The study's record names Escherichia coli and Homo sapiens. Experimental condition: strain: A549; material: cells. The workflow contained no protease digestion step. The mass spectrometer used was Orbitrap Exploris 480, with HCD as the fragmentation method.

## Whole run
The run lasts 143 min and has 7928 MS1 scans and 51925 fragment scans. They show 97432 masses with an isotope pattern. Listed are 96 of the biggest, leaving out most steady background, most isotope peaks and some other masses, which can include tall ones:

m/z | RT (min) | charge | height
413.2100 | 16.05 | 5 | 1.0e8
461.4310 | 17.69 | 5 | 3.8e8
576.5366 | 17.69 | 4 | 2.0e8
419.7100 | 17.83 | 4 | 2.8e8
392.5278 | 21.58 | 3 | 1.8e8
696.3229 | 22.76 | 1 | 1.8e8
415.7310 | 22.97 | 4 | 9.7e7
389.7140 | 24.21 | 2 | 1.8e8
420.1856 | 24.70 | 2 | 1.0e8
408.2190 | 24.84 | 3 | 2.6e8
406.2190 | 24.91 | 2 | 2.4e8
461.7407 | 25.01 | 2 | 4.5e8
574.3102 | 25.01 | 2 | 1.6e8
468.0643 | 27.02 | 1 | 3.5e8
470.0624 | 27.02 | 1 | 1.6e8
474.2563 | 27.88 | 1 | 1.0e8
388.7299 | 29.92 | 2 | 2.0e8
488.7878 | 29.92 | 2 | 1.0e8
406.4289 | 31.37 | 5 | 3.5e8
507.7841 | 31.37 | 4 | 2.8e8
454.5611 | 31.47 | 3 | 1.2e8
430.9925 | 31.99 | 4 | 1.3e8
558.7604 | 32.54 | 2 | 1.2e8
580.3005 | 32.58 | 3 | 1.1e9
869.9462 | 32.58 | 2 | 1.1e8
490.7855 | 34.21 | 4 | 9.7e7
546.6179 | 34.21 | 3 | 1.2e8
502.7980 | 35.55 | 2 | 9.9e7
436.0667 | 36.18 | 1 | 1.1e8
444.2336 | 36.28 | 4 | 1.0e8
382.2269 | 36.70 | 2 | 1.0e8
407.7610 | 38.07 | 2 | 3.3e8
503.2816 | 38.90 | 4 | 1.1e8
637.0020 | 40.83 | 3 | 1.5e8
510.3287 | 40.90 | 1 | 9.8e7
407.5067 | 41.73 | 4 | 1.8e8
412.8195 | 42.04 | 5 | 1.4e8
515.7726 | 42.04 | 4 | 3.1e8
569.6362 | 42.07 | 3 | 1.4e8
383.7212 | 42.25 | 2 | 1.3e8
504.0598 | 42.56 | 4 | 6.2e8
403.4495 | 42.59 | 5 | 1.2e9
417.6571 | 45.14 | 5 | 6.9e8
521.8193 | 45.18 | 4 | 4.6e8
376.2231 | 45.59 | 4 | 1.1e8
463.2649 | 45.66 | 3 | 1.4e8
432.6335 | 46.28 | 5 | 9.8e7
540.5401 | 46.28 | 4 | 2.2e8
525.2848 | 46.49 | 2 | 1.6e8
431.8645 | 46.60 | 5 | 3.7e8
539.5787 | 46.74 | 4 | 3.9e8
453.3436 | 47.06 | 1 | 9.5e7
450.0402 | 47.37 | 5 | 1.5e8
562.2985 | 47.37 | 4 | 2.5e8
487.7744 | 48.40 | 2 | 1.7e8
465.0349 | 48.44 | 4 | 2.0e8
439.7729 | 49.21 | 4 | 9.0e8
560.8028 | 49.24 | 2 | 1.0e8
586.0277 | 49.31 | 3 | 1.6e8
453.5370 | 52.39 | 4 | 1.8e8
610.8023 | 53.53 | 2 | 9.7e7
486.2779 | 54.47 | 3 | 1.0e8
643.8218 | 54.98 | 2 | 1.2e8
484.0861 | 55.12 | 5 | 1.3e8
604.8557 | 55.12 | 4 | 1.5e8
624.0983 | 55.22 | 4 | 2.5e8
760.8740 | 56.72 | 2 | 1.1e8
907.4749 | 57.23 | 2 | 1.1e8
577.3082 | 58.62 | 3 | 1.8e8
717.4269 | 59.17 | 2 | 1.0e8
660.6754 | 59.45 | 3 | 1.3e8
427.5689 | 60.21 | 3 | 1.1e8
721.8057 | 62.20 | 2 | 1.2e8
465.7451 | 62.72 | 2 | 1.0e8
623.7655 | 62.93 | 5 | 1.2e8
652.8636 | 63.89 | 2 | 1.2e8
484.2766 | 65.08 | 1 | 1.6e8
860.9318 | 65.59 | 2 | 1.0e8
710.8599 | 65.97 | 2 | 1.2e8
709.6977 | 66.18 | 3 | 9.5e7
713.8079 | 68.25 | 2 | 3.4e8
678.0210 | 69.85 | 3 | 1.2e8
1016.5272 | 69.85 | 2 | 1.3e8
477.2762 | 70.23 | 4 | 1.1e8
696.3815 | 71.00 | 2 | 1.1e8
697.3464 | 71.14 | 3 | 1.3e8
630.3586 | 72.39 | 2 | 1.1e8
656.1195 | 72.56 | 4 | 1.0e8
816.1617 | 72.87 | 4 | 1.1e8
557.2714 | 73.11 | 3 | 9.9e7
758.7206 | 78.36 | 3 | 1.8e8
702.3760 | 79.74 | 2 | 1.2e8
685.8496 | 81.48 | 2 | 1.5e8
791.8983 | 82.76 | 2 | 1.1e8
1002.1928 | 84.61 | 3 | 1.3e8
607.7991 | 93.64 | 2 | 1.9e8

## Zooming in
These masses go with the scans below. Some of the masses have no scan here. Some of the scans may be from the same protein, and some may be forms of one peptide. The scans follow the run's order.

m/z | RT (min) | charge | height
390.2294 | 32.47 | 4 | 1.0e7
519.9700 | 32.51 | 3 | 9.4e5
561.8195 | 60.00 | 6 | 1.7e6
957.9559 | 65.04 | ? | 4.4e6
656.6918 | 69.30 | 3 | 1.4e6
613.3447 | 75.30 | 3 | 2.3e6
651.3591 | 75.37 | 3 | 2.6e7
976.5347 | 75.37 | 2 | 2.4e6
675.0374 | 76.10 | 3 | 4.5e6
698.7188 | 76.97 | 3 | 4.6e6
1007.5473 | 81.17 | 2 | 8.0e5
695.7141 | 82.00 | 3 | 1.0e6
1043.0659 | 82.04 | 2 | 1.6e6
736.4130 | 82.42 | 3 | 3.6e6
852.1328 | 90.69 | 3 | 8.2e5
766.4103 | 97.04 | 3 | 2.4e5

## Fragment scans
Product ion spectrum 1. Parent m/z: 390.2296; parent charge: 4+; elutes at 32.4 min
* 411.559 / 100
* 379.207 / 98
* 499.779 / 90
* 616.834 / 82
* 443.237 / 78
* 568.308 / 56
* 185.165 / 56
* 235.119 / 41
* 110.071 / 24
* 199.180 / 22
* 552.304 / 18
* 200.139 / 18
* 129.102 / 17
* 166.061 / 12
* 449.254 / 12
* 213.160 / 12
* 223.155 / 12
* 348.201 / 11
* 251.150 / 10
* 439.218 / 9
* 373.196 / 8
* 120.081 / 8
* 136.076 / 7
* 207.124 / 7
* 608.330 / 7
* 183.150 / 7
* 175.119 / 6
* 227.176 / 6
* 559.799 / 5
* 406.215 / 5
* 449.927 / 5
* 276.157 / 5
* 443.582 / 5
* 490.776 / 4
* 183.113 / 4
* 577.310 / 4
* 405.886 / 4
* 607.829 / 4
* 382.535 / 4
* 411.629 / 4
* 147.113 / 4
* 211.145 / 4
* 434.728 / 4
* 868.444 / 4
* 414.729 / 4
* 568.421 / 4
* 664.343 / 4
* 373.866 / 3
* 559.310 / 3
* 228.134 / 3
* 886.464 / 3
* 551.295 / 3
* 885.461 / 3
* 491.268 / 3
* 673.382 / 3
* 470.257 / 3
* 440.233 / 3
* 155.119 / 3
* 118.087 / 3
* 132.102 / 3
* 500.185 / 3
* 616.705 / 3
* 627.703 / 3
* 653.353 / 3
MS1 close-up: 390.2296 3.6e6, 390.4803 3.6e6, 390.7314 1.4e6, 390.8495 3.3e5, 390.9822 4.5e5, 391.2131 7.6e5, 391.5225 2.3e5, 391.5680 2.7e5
Peak assignments:
y11(3+) 411.559
y10(3+) 379.207
y9(2+) 499.779
y11(2+) 616.834
y8(2+) 443.237
y10(2+) 568.308
a2 185.165
int. PH 235.119
imm H 110.071
int. IL-28 199.180
y4-17 552.304
y12(3+) 449.254
b2 213.160
int. HI-28 223.155
int. LPH 348.201
int. HI 251.150
int. PH-28 207.124
int. LP-28 183.150
y1 175.119
int. IL 227.176
y10-17(2+) 559.799
y7-17(2+) 406.215
y9-18(2+) 490.776
y11-18(2+) 607.829
int. LP 211.145
y8-17 868.444
y7(2+) 414.729
y8+i 886.464
y8 885.461
y9-17(2+) 491.268
y12(2+) 673.382
y5-17 653.353
Call: VILPHIGSATHRTR [high]
Source protein: Glyoxylate reductase/hydroxypyruvate reductase (GRHPR, Q9UBQ7)

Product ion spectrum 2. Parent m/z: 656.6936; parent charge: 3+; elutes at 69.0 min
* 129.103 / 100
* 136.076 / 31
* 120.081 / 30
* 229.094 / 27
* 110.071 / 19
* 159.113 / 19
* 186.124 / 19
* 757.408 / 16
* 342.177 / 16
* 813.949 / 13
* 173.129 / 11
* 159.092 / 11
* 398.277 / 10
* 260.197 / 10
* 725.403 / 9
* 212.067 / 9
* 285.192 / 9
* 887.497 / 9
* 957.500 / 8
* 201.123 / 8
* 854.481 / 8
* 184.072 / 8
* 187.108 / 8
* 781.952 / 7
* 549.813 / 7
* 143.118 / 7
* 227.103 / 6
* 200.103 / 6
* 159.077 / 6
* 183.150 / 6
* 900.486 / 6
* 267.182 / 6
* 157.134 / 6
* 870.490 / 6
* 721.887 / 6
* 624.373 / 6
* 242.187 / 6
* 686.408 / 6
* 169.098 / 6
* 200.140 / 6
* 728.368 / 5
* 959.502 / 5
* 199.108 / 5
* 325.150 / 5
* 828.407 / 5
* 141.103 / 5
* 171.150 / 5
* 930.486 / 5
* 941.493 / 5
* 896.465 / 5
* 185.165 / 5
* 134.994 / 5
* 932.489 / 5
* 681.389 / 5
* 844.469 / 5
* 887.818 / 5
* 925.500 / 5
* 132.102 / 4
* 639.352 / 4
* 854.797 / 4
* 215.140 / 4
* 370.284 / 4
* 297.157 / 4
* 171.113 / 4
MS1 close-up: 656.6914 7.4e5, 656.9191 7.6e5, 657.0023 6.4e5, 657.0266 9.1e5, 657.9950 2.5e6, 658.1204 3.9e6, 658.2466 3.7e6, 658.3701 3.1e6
Peak assignments:
b2 229.094
y14(2+) 757.408
b3 342.177
y15(2+) 813.949
y2 260.197
y14-64(2+) 725.403
b2-17 212.067
y15-64(2+) 781.952
y16(2+) 870.490
y13(2+) 721.887
y2-18 242.187
y6 686.408
b3-17 325.150
y1 132.102
Call: NNLLAGLRGEPM[Oxidation]PSELKL [fairly high]
Source protein: Glyoxylate reductase/hydroxypyruvate reductase (GRHPR, Q9UBQ7)

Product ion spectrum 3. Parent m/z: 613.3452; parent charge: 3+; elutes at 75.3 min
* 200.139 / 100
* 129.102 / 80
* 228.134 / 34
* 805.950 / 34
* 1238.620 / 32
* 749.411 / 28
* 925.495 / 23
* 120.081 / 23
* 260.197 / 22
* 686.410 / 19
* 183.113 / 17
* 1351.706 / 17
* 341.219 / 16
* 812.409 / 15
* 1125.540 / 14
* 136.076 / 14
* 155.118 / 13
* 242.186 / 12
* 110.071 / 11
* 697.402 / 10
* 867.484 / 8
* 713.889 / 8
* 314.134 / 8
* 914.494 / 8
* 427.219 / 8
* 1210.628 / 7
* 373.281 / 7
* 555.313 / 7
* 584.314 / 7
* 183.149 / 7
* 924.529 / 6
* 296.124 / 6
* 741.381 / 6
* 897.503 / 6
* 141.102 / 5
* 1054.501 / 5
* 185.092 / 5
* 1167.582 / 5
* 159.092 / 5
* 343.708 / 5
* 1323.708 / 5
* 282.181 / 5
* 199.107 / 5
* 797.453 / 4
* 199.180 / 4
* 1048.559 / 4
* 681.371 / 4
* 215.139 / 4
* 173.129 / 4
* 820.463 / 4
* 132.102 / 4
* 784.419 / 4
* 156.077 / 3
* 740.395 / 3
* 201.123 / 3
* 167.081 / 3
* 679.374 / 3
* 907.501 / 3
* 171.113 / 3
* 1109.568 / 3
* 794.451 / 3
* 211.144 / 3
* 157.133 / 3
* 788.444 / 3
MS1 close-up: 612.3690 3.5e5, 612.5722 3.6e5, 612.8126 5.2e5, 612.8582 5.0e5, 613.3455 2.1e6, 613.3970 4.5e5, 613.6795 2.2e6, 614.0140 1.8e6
Compared with scan 2, this peptide measures about 130.05 Da lighter. Recurring here: that scan's y1, y2 and y6.
Peak assignments:
a2 200.139
b2 228.134
y15(2+) 805.950
y14(2+) 749.411
y2 260.197
y6 686.410
b3 341.219
y2-18 242.186
y13(2+) 713.889
int. PSE 314.134
y8 914.494
int. PSEL 427.219
y3 373.281
int. PSELK 555.313
b9 924.529
int. PSE-18 296.124
int. PS 185.092
y6(2+) 343.708
y1 132.102
int. PS-18 167.081
b9-17 907.501
int. GL 171.113
Call: NLLAGLRGEPMPSELKL [high]
Source protein: Glyoxylate reductase/hydroxypyruvate reductase (GRHPR, Q9UBQ7)

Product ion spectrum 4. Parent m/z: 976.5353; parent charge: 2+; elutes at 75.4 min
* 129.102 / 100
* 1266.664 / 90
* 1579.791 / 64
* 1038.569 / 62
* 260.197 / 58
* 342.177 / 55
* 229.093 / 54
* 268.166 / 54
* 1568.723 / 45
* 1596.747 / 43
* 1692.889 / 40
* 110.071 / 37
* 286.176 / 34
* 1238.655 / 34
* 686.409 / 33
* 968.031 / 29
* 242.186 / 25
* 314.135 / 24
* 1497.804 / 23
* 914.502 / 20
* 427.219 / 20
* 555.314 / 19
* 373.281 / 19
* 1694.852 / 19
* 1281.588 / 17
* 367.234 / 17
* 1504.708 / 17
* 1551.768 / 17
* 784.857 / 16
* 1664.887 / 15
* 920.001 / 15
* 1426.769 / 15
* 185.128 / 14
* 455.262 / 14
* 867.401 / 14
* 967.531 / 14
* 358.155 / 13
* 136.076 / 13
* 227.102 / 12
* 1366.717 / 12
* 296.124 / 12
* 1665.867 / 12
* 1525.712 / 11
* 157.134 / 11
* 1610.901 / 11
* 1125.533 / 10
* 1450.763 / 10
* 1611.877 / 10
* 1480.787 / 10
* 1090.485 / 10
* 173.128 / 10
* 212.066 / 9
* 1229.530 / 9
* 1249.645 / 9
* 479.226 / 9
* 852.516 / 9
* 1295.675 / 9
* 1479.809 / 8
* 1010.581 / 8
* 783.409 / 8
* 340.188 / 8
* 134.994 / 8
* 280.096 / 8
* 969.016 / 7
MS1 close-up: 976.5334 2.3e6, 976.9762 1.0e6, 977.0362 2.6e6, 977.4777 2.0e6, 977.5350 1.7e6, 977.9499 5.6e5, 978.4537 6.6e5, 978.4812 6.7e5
Compared with scan 2, the neutral mass is about 16.00 Da lighter. The peaks in common include scan 2's b2, b3, y2 and y6.
Peak assignments:
b12 1266.664
b15 1579.791
b10 1038.569
y2 260.197
b3 342.177
b2 229.093
b16 1692.889
y11-18 1238.655
y6 686.409
precursor-17(2+) 968.031
y2-18 242.186
int. PSE 314.135
y14 1497.804
y8 914.502
int. PSEL 427.219
int. PSELK 555.314
y3 373.281
a16 1664.887
y13 1426.769
int. LA 185.128
b4 455.262
precursor-18(2+) 967.531
int. EP 227.102
int. PSE-18 296.124
int. LA-28 157.134
y15 1610.901
y14-17 1480.787
b2-17 212.066
b12-17 1249.645
y14-18 1479.809
a10 1010.581
Call: NNLLAGLRGEPMPSELKL [high]
Source protein: Glyoxylate reductase/hydroxypyruvate reductase (GRHPR, Q9UBQ7)
Likely interfering peptide: NEFGYSNRVVDLMAHMA (2+), giving y3 358.155, b11 1281.588, b13 1525.712, b14 1596.747

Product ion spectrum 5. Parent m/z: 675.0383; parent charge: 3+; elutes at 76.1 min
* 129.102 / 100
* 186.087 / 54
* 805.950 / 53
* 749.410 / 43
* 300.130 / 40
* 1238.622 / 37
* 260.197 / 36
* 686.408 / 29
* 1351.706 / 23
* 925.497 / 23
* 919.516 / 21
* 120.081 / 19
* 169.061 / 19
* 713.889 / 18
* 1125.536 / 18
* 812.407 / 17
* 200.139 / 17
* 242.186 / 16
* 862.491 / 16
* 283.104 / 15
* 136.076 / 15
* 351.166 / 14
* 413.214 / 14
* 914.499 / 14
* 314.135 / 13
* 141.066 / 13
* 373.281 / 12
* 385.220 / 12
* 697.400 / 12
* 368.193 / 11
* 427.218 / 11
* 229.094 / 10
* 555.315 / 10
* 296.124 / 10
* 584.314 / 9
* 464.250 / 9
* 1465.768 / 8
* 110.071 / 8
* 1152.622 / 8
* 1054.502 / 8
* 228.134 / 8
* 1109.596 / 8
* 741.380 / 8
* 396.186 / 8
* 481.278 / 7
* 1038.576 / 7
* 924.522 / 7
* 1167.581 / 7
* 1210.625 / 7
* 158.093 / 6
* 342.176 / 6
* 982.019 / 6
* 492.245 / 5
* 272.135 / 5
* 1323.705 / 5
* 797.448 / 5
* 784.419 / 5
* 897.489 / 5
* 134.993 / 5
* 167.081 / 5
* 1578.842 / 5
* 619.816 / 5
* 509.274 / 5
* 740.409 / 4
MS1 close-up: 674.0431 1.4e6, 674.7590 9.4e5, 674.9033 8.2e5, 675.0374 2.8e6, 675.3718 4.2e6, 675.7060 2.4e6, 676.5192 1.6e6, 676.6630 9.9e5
Relative to scan 4, the neutral mass is about 71.04 Da heavier. The peaks in common include scan 4's y2, y3, y6 and y8. Shifted by that mass: scan 4's b2 to 300.130 (b3 here), b3 to 413.214 (b4 here), b10 to 1109.596 (b11 here).
Peak assignments:
b2 186.087
y15(2+) 805.950
y14(2+) 749.410
b3 300.130
y2 260.197
y6 686.408
y17(2+) 919.516
b2-17 169.061
y13(2+) 713.889
int. NL-28 200.139
y2-18 242.186
y16(2+) 862.491
b3-17 283.104
b4 413.214
y8 914.499
int. PSE 314.135
y3 373.281
a4 385.220
int. PSEL 427.218
int. NN 229.094
int. PSELK 555.315
int. PSE-18 296.124
int. NL 228.134
b11 1109.596
b4-17 396.186
a2 158.093
int. NNL 342.176
a3 272.135
b5-17 509.274
y14-18(2+) 740.409
Call: ANNLLAGLRGEPMPSELKL [high]
Source protein: Glyoxylate reductase/hydroxypyruvate reductase (GRHPR, Q9UBQ7)

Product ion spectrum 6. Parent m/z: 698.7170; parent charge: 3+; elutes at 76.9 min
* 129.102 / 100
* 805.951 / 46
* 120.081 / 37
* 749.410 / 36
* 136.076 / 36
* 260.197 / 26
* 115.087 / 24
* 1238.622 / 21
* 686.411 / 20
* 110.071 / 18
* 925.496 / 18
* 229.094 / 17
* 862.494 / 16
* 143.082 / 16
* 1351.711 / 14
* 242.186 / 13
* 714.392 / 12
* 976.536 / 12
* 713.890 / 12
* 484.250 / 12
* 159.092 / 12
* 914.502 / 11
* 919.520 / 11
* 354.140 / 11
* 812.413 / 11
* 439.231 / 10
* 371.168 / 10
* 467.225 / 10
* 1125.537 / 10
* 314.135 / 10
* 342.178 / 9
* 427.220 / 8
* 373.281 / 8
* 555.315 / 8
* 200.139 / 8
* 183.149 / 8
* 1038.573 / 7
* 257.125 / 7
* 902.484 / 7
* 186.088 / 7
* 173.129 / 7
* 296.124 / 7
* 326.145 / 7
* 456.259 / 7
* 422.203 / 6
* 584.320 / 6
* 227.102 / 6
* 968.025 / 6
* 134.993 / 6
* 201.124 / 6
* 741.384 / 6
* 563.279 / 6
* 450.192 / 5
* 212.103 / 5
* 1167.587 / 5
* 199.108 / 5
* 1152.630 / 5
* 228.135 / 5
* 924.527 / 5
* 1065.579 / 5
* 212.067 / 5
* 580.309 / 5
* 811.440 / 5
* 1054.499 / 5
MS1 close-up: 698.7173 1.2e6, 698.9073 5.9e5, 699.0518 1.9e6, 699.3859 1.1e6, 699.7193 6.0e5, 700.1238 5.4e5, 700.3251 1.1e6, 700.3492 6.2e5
Against scan 5, this peptide measures about 71.04 Da heavier. The peaks in common include that scan's y3, y6, y8, y13(2+), y14(2+), y15(2+), y16(2+) and y17(2+). Shifted by that mass: scan 5's b2 to 257.125 (b3 here), b3 to 371.168 (b4 here), b4 to 484.250 (b5 here).
Peak assignments:
y15(2+) 805.951
y14(2+) 749.410
y2 260.197
a2 115.087
y6 686.411
y16(2+) 862.494
b2 143.082
y2-18 242.186
y13(2+)+i 714.392
y18(2+) 976.536
y13(2+) 713.890
b5 484.250
y8 914.502
y17(2+) 919.520
b4-17 354.140
b4 371.168
b5-17 467.225
int. PSE 314.135
int. NNL 342.178
int. PSEL 427.220
y3 373.281
int. PSELK 555.315
b3 257.125
int. PSE-18 296.124
a5 456.259
y18-17(2+) 968.025
b6-17 580.309
Call: AANNLLAGLRGEPMPSELKL [high]
Source protein: Glyoxylate reductase/hydroxypyruvate reductase (GRHPR, Q9UBQ7)

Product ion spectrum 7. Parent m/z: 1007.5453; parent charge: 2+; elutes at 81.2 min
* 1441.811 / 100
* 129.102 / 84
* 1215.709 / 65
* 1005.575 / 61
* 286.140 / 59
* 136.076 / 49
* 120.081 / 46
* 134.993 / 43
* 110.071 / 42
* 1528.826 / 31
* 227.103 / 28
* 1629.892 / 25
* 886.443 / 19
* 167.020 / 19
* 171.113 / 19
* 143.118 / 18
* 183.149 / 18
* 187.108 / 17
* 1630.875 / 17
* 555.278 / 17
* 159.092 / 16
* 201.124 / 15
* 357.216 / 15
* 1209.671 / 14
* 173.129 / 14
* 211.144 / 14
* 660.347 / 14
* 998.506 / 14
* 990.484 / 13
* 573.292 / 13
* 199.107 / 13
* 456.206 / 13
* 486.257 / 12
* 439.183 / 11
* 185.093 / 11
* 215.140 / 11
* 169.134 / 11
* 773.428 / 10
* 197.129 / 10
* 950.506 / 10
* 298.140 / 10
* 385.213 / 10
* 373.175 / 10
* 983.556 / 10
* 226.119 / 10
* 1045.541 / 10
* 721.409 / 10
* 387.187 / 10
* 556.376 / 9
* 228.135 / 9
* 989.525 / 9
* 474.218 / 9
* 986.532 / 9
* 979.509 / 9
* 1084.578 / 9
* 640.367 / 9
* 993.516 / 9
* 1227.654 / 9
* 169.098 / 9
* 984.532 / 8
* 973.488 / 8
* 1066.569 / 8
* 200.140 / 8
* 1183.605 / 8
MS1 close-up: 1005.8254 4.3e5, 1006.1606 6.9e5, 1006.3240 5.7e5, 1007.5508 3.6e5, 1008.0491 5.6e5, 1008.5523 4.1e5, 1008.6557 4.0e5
Peak assignments:
y13 1441.811
y11 1215.709
y9 1005.575
b3 286.140
imm H 110.071
y14 1528.826
int. PE 227.103
y15 1629.892
b2 171.113
a2 143.118
int. PL-28 183.149
b6-18 555.278
int. VT 201.124
a4 357.216
int. VT-28 173.129
int. PL 211.144
int. PLPTNH 660.347
b6 573.292
int. PT 199.107
b5 486.257
int. SP 185.093
y2-18 215.140
b4 385.213
y13(2+) 721.409
y5 556.376
Call: GLDVTSPEPLPTNHPLLTL [fairly high]
Source protein: Glyoxylate reductase/hydroxypyruvate reductase (GRHPR, Q9UBQ7)

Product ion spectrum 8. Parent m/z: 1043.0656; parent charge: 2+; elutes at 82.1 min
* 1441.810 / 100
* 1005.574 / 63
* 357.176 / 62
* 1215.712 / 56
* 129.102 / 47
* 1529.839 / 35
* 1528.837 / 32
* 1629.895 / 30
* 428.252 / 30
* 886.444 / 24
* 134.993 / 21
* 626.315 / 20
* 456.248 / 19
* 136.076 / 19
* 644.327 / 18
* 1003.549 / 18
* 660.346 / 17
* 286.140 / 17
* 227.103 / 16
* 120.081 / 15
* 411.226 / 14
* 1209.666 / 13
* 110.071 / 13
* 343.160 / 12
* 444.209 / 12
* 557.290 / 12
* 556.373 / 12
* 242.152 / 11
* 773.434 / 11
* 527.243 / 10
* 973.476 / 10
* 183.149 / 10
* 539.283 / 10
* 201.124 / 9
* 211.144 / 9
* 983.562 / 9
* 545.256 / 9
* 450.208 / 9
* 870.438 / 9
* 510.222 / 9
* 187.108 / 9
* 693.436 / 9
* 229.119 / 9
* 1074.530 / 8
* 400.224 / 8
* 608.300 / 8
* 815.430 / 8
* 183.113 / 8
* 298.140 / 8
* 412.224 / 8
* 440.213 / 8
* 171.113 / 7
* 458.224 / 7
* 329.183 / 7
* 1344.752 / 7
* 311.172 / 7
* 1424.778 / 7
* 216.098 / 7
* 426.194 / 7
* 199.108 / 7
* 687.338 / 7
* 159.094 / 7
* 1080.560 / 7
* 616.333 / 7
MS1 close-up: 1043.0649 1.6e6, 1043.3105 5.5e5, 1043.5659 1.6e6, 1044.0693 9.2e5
Against scan 7, this peptide measures about 71.04 Da heavier. The peaks in common include scan 7's y5, y9, y11, y13, y14 and y15. Shifted by that mass: scan 7's b2 to 242.152 (b3 here), b3 to 357.176 (b4 here), b4 to 456.248 (b5 here), b5 to 557.290 (b6 here), b6 to 644.327 (b7 here).
Peak assignments:
y13 1441.810
y9 1005.574
b4 357.176
y11 1215.712
y14+i 1529.839
y14 1528.837
y15 1629.895
a5 428.252
b7-18 626.315
b5 456.248
b7 644.327
int. PLPTNH 660.346
int. GLD 286.140
int. PE 227.103
imm H 110.071
b6 557.290
y5 556.373
b3 242.152
int. PL-28 183.149
b6-18 539.283
int. VT 201.124
int. PL 211.144
int. PTNH 450.208
b17(2+) 870.438
y6 693.436
int. LD 229.119
int. VT-18 183.113
int. GL 171.113
a4 329.183
y12 1344.752
y13-17 1424.778
int. TN 216.098
int. PT 199.108
b11 1080.560
a7 616.333
Call: AGLDVTSPEPLPTNHPLLTL [high]
Source protein: Glyoxylate reductase/hydroxypyruvate reductase (GRHPR, Q9UBQ7)

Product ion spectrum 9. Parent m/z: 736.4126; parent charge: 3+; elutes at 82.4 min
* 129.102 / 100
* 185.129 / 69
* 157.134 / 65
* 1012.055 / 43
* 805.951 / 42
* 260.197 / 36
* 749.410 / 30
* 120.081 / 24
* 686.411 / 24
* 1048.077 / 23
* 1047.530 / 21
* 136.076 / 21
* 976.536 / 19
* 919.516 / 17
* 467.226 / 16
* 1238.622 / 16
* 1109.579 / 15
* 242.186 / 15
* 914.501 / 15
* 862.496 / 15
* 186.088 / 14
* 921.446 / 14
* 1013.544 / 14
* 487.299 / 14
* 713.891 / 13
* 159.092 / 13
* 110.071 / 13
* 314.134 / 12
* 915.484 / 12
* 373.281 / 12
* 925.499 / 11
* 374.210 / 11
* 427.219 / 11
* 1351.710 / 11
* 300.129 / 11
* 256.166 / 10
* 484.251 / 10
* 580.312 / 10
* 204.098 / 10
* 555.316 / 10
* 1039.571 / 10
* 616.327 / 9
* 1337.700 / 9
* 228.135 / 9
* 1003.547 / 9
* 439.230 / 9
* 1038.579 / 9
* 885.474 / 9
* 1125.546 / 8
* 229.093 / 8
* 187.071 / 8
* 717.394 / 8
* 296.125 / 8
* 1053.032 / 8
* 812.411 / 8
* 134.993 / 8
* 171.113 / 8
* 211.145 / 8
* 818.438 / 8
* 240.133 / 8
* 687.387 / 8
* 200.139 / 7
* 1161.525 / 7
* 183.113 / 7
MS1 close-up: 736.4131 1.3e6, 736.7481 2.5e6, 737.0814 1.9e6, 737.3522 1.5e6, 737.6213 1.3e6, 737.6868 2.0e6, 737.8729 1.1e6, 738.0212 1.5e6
Against scan 6, this peptide measures about 113.09 Da heavier. Recurring here: that scan's y6, y8, y13(2+), y14(2+), y15(2+), y16(2+), y17(2+) and y18(2+). Moved by the same mass: that scan's b2 to 256.166 (b3 here), b4 to 484.251 (b5 here).
Peak assignments:
b2 185.129
a2 157.134
y19(2+) 1012.055
y15(2+) 805.951
y2 260.197
y14(2+) 749.410
y6 686.411
y18(2+) 976.536
y17(2+) 919.516
b5-17 467.226
y2-18 242.186
y8 914.501
y16(2+) 862.496
int. AN 186.088
y13(2+) 713.891
int. PSE 314.134
y3 373.281
int. PSEL 427.219
int. ANN 300.129
b3 256.166
b5 484.251
b6-17 580.312
int. PSELK 555.316
int. NL 228.135
y19-17(2+) 1003.547
int. NN 229.093
int. GE 187.071
int. PSE-18 296.125
int. GL 171.113
b14-17(2+) 687.387
int. NL-28 200.139
Call: LAANNLLAGLRGEPMPSELKL [high]
Source protein: Glyoxylate reductase/hydroxypyruvate reductase (GRHPR, Q9UBQ7)

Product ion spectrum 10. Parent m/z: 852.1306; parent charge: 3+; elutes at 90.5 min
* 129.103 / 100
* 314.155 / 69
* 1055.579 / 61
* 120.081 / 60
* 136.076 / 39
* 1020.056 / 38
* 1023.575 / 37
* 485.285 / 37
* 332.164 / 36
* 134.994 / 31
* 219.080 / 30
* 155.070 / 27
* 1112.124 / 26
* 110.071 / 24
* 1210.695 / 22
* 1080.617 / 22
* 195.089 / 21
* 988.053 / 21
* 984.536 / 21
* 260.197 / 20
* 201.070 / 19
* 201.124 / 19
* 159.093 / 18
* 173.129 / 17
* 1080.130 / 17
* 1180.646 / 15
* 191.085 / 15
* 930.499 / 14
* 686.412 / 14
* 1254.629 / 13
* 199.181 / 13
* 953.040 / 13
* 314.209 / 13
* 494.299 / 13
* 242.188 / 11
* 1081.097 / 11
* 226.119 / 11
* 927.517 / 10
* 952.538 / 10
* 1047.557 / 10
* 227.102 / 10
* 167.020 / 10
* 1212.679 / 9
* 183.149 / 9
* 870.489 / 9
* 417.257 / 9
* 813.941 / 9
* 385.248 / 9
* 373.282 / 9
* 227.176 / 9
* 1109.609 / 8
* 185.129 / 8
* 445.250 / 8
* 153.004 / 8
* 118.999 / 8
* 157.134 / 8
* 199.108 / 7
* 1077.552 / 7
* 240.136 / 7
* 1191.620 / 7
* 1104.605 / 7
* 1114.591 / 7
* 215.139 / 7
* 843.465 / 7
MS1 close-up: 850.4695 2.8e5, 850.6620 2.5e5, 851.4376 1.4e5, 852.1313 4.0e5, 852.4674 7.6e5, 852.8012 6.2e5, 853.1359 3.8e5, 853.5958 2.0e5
Relative to scan 2, this peptide measures about 586.31 Da heavier. Shared peaks include scan 2's y2, y6, y15(2+) and y16(2+).
Peak assignments:
b3-18 314.155
y20(2+) 1055.579
y19(2+) 1020.056
b10-18 1023.575
b3 332.164
b2 219.080
y21(2+) 1112.124
y19-64(2+) 988.053
y18(2+) 984.536
y2 260.197
b2-18 201.070
a2 191.085
y8 930.499
y6 686.412
y18-64(2+)+i 953.040
int. SLL 314.209
y2-18 242.188
y17(2+) 927.517
y18-64(2+) 952.538
y16(2+) 870.489
a4 417.257
y15(2+) 813.941
int. SLLA 385.248
y3 373.282
b4 445.250
Call: MSLLAANNLLAGLRGEPM[Oxidation]PSELKL [high]
Source protein: Glyoxylate reductase/hydroxypyruvate reductase (GRHPR, Q9UBQ7)

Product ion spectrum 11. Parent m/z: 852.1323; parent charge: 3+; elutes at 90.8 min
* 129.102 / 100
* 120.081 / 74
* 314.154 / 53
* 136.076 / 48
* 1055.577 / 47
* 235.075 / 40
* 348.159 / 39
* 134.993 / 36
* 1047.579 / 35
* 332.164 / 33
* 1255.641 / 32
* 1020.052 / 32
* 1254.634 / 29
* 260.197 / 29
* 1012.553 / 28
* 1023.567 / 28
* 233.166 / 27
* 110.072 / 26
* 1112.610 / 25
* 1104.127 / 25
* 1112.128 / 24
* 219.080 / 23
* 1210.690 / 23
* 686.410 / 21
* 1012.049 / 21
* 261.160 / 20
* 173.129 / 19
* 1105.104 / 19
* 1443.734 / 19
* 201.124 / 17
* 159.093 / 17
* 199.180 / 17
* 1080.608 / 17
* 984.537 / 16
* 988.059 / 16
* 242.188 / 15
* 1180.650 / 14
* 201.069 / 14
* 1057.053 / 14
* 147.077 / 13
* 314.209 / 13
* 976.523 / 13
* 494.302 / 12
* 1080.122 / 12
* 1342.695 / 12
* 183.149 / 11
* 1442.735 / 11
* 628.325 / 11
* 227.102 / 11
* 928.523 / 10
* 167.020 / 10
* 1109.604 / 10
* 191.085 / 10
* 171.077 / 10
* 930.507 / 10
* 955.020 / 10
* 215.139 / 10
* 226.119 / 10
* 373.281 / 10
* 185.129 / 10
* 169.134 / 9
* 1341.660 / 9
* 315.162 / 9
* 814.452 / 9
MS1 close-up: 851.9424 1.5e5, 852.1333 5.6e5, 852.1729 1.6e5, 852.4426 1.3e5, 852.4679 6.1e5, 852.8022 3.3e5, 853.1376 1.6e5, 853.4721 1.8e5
The same precursor as scan 10 and at about the same time. The peaks in common include scan 10's y2, y3, y6, y8, y18(2+), y19(2+), y20(2+) and y21(2+).
Peak assignments:
b3-18 314.154
y20(2+) 1055.577
b3 332.164
y11-17 1255.641
y19(2+) 1020.052
y2 260.197
b10-18 1023.567
b11 1112.610
y21(2+) 1112.128
b2 219.080
y6 686.410
y18(2+) 984.537
y19-64(2+) 988.059
y2-18 242.188
b2-18 201.069
int. SLL 314.209
y21-64(2+) 1080.122
y11-17(2+) 628.325
a2 191.085
y8 930.507
y3 373.281
Call: MSLLAANNLLAGLRGEPM[Oxidation]PSELKL [fairly high]
Source protein: Glyoxylate reductase/hydroxypyruvate reductase (GRHPR, Q9UBQ7)

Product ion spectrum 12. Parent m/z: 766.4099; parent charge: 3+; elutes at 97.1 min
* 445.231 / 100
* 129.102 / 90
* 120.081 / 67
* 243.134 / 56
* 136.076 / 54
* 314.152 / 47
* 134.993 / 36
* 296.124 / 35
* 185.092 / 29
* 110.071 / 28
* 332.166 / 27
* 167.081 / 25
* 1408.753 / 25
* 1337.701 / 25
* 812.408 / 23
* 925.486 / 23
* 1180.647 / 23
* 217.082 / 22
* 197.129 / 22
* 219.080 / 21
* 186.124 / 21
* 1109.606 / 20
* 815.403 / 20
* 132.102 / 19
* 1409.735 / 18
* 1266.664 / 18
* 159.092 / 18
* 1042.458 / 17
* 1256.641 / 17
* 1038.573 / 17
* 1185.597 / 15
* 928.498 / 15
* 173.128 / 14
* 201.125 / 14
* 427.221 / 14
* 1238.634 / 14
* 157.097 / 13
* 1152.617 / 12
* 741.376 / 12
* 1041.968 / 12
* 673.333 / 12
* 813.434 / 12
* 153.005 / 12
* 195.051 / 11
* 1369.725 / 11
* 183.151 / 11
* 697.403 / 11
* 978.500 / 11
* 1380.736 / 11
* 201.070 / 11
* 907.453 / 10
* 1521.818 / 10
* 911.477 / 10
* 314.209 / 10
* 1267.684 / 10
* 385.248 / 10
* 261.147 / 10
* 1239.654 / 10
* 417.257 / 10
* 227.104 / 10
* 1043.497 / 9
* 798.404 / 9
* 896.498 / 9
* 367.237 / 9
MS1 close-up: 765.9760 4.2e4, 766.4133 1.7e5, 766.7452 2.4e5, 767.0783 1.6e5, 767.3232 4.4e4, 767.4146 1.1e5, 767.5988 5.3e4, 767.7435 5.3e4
Compared with scan 10, this peptide measures about 257.16 Da lighter. The peaks in common include scan 10's b2 and b3. Shifted by that mass: scan 10's y8 to 673.333 (y6 here).
Peak assignments:
y4 445.231
y2-18 243.134
b3-18 314.152
b3 332.166
b2 219.080
b8 815.403
y1 132.102
y12 1256.641
y11 1185.597
b9 928.498
y4-18 427.221
y12-18 1238.634
b12-17 1152.617
y6 673.333
y13 1369.725
b2-18 201.070
b9-17 911.477
int. SLL 314.209
int. SLLA 385.248
y2 261.147
Call: MSLLAANNLLAGLRGEPMPSEL [fairly high]
Source protein: Glyoxylate reductase/hydroxypyruvate reductase (GRHPR, Q9UBQ7)

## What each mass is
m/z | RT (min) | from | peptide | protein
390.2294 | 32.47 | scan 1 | VILPHIGSATHRTR | GRHPR
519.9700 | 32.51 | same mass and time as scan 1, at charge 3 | VILPHIGSATHRTR | GRHPR
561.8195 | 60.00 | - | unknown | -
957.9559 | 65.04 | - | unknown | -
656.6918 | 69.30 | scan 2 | NNLLAGLRGEPM[Oxidation]PSELKL | GRHPR
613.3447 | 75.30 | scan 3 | NLLAGLRGEPMPSELKL | GRHPR
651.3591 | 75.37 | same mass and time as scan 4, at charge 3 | NNLLAGLRGEPMPSELKL | GRHPR
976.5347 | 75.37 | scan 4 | NNLLAGLRGEPMPSELKL | GRHPR
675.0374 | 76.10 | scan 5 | ANNLLAGLRGEPMPSELKL | GRHPR
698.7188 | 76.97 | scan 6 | AANNLLAGLRGEPMPSELKL | GRHPR
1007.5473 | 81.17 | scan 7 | GLDVTSPEPLPTNHPLLTL | GRHPR
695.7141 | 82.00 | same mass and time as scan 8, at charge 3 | AGLDVTSPEPLPTNHPLLTL | GRHPR
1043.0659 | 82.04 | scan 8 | AGLDVTSPEPLPTNHPLLTL | GRHPR
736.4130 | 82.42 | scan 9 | LAANNLLAGLRGEPMPSELKL | GRHPR
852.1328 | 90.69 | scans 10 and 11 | MSLLAANNLLAGLRGEPM[Oxidation]PSELKL | GRHPR
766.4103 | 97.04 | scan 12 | MSLLAANNLLAGLRGEPMPSEL | GRHPR

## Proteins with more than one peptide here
- Scans 1, 2, 3, 4, 5, 6, 7, 8, 9, 10, 11 and 12: 10 peptides of Glyoxylate reductase/hydroxypyruvate reductase (GRHPR, Q9UBQ7). These scans cover residues 266-285, 289-302 and 305-328 of its 328 residues.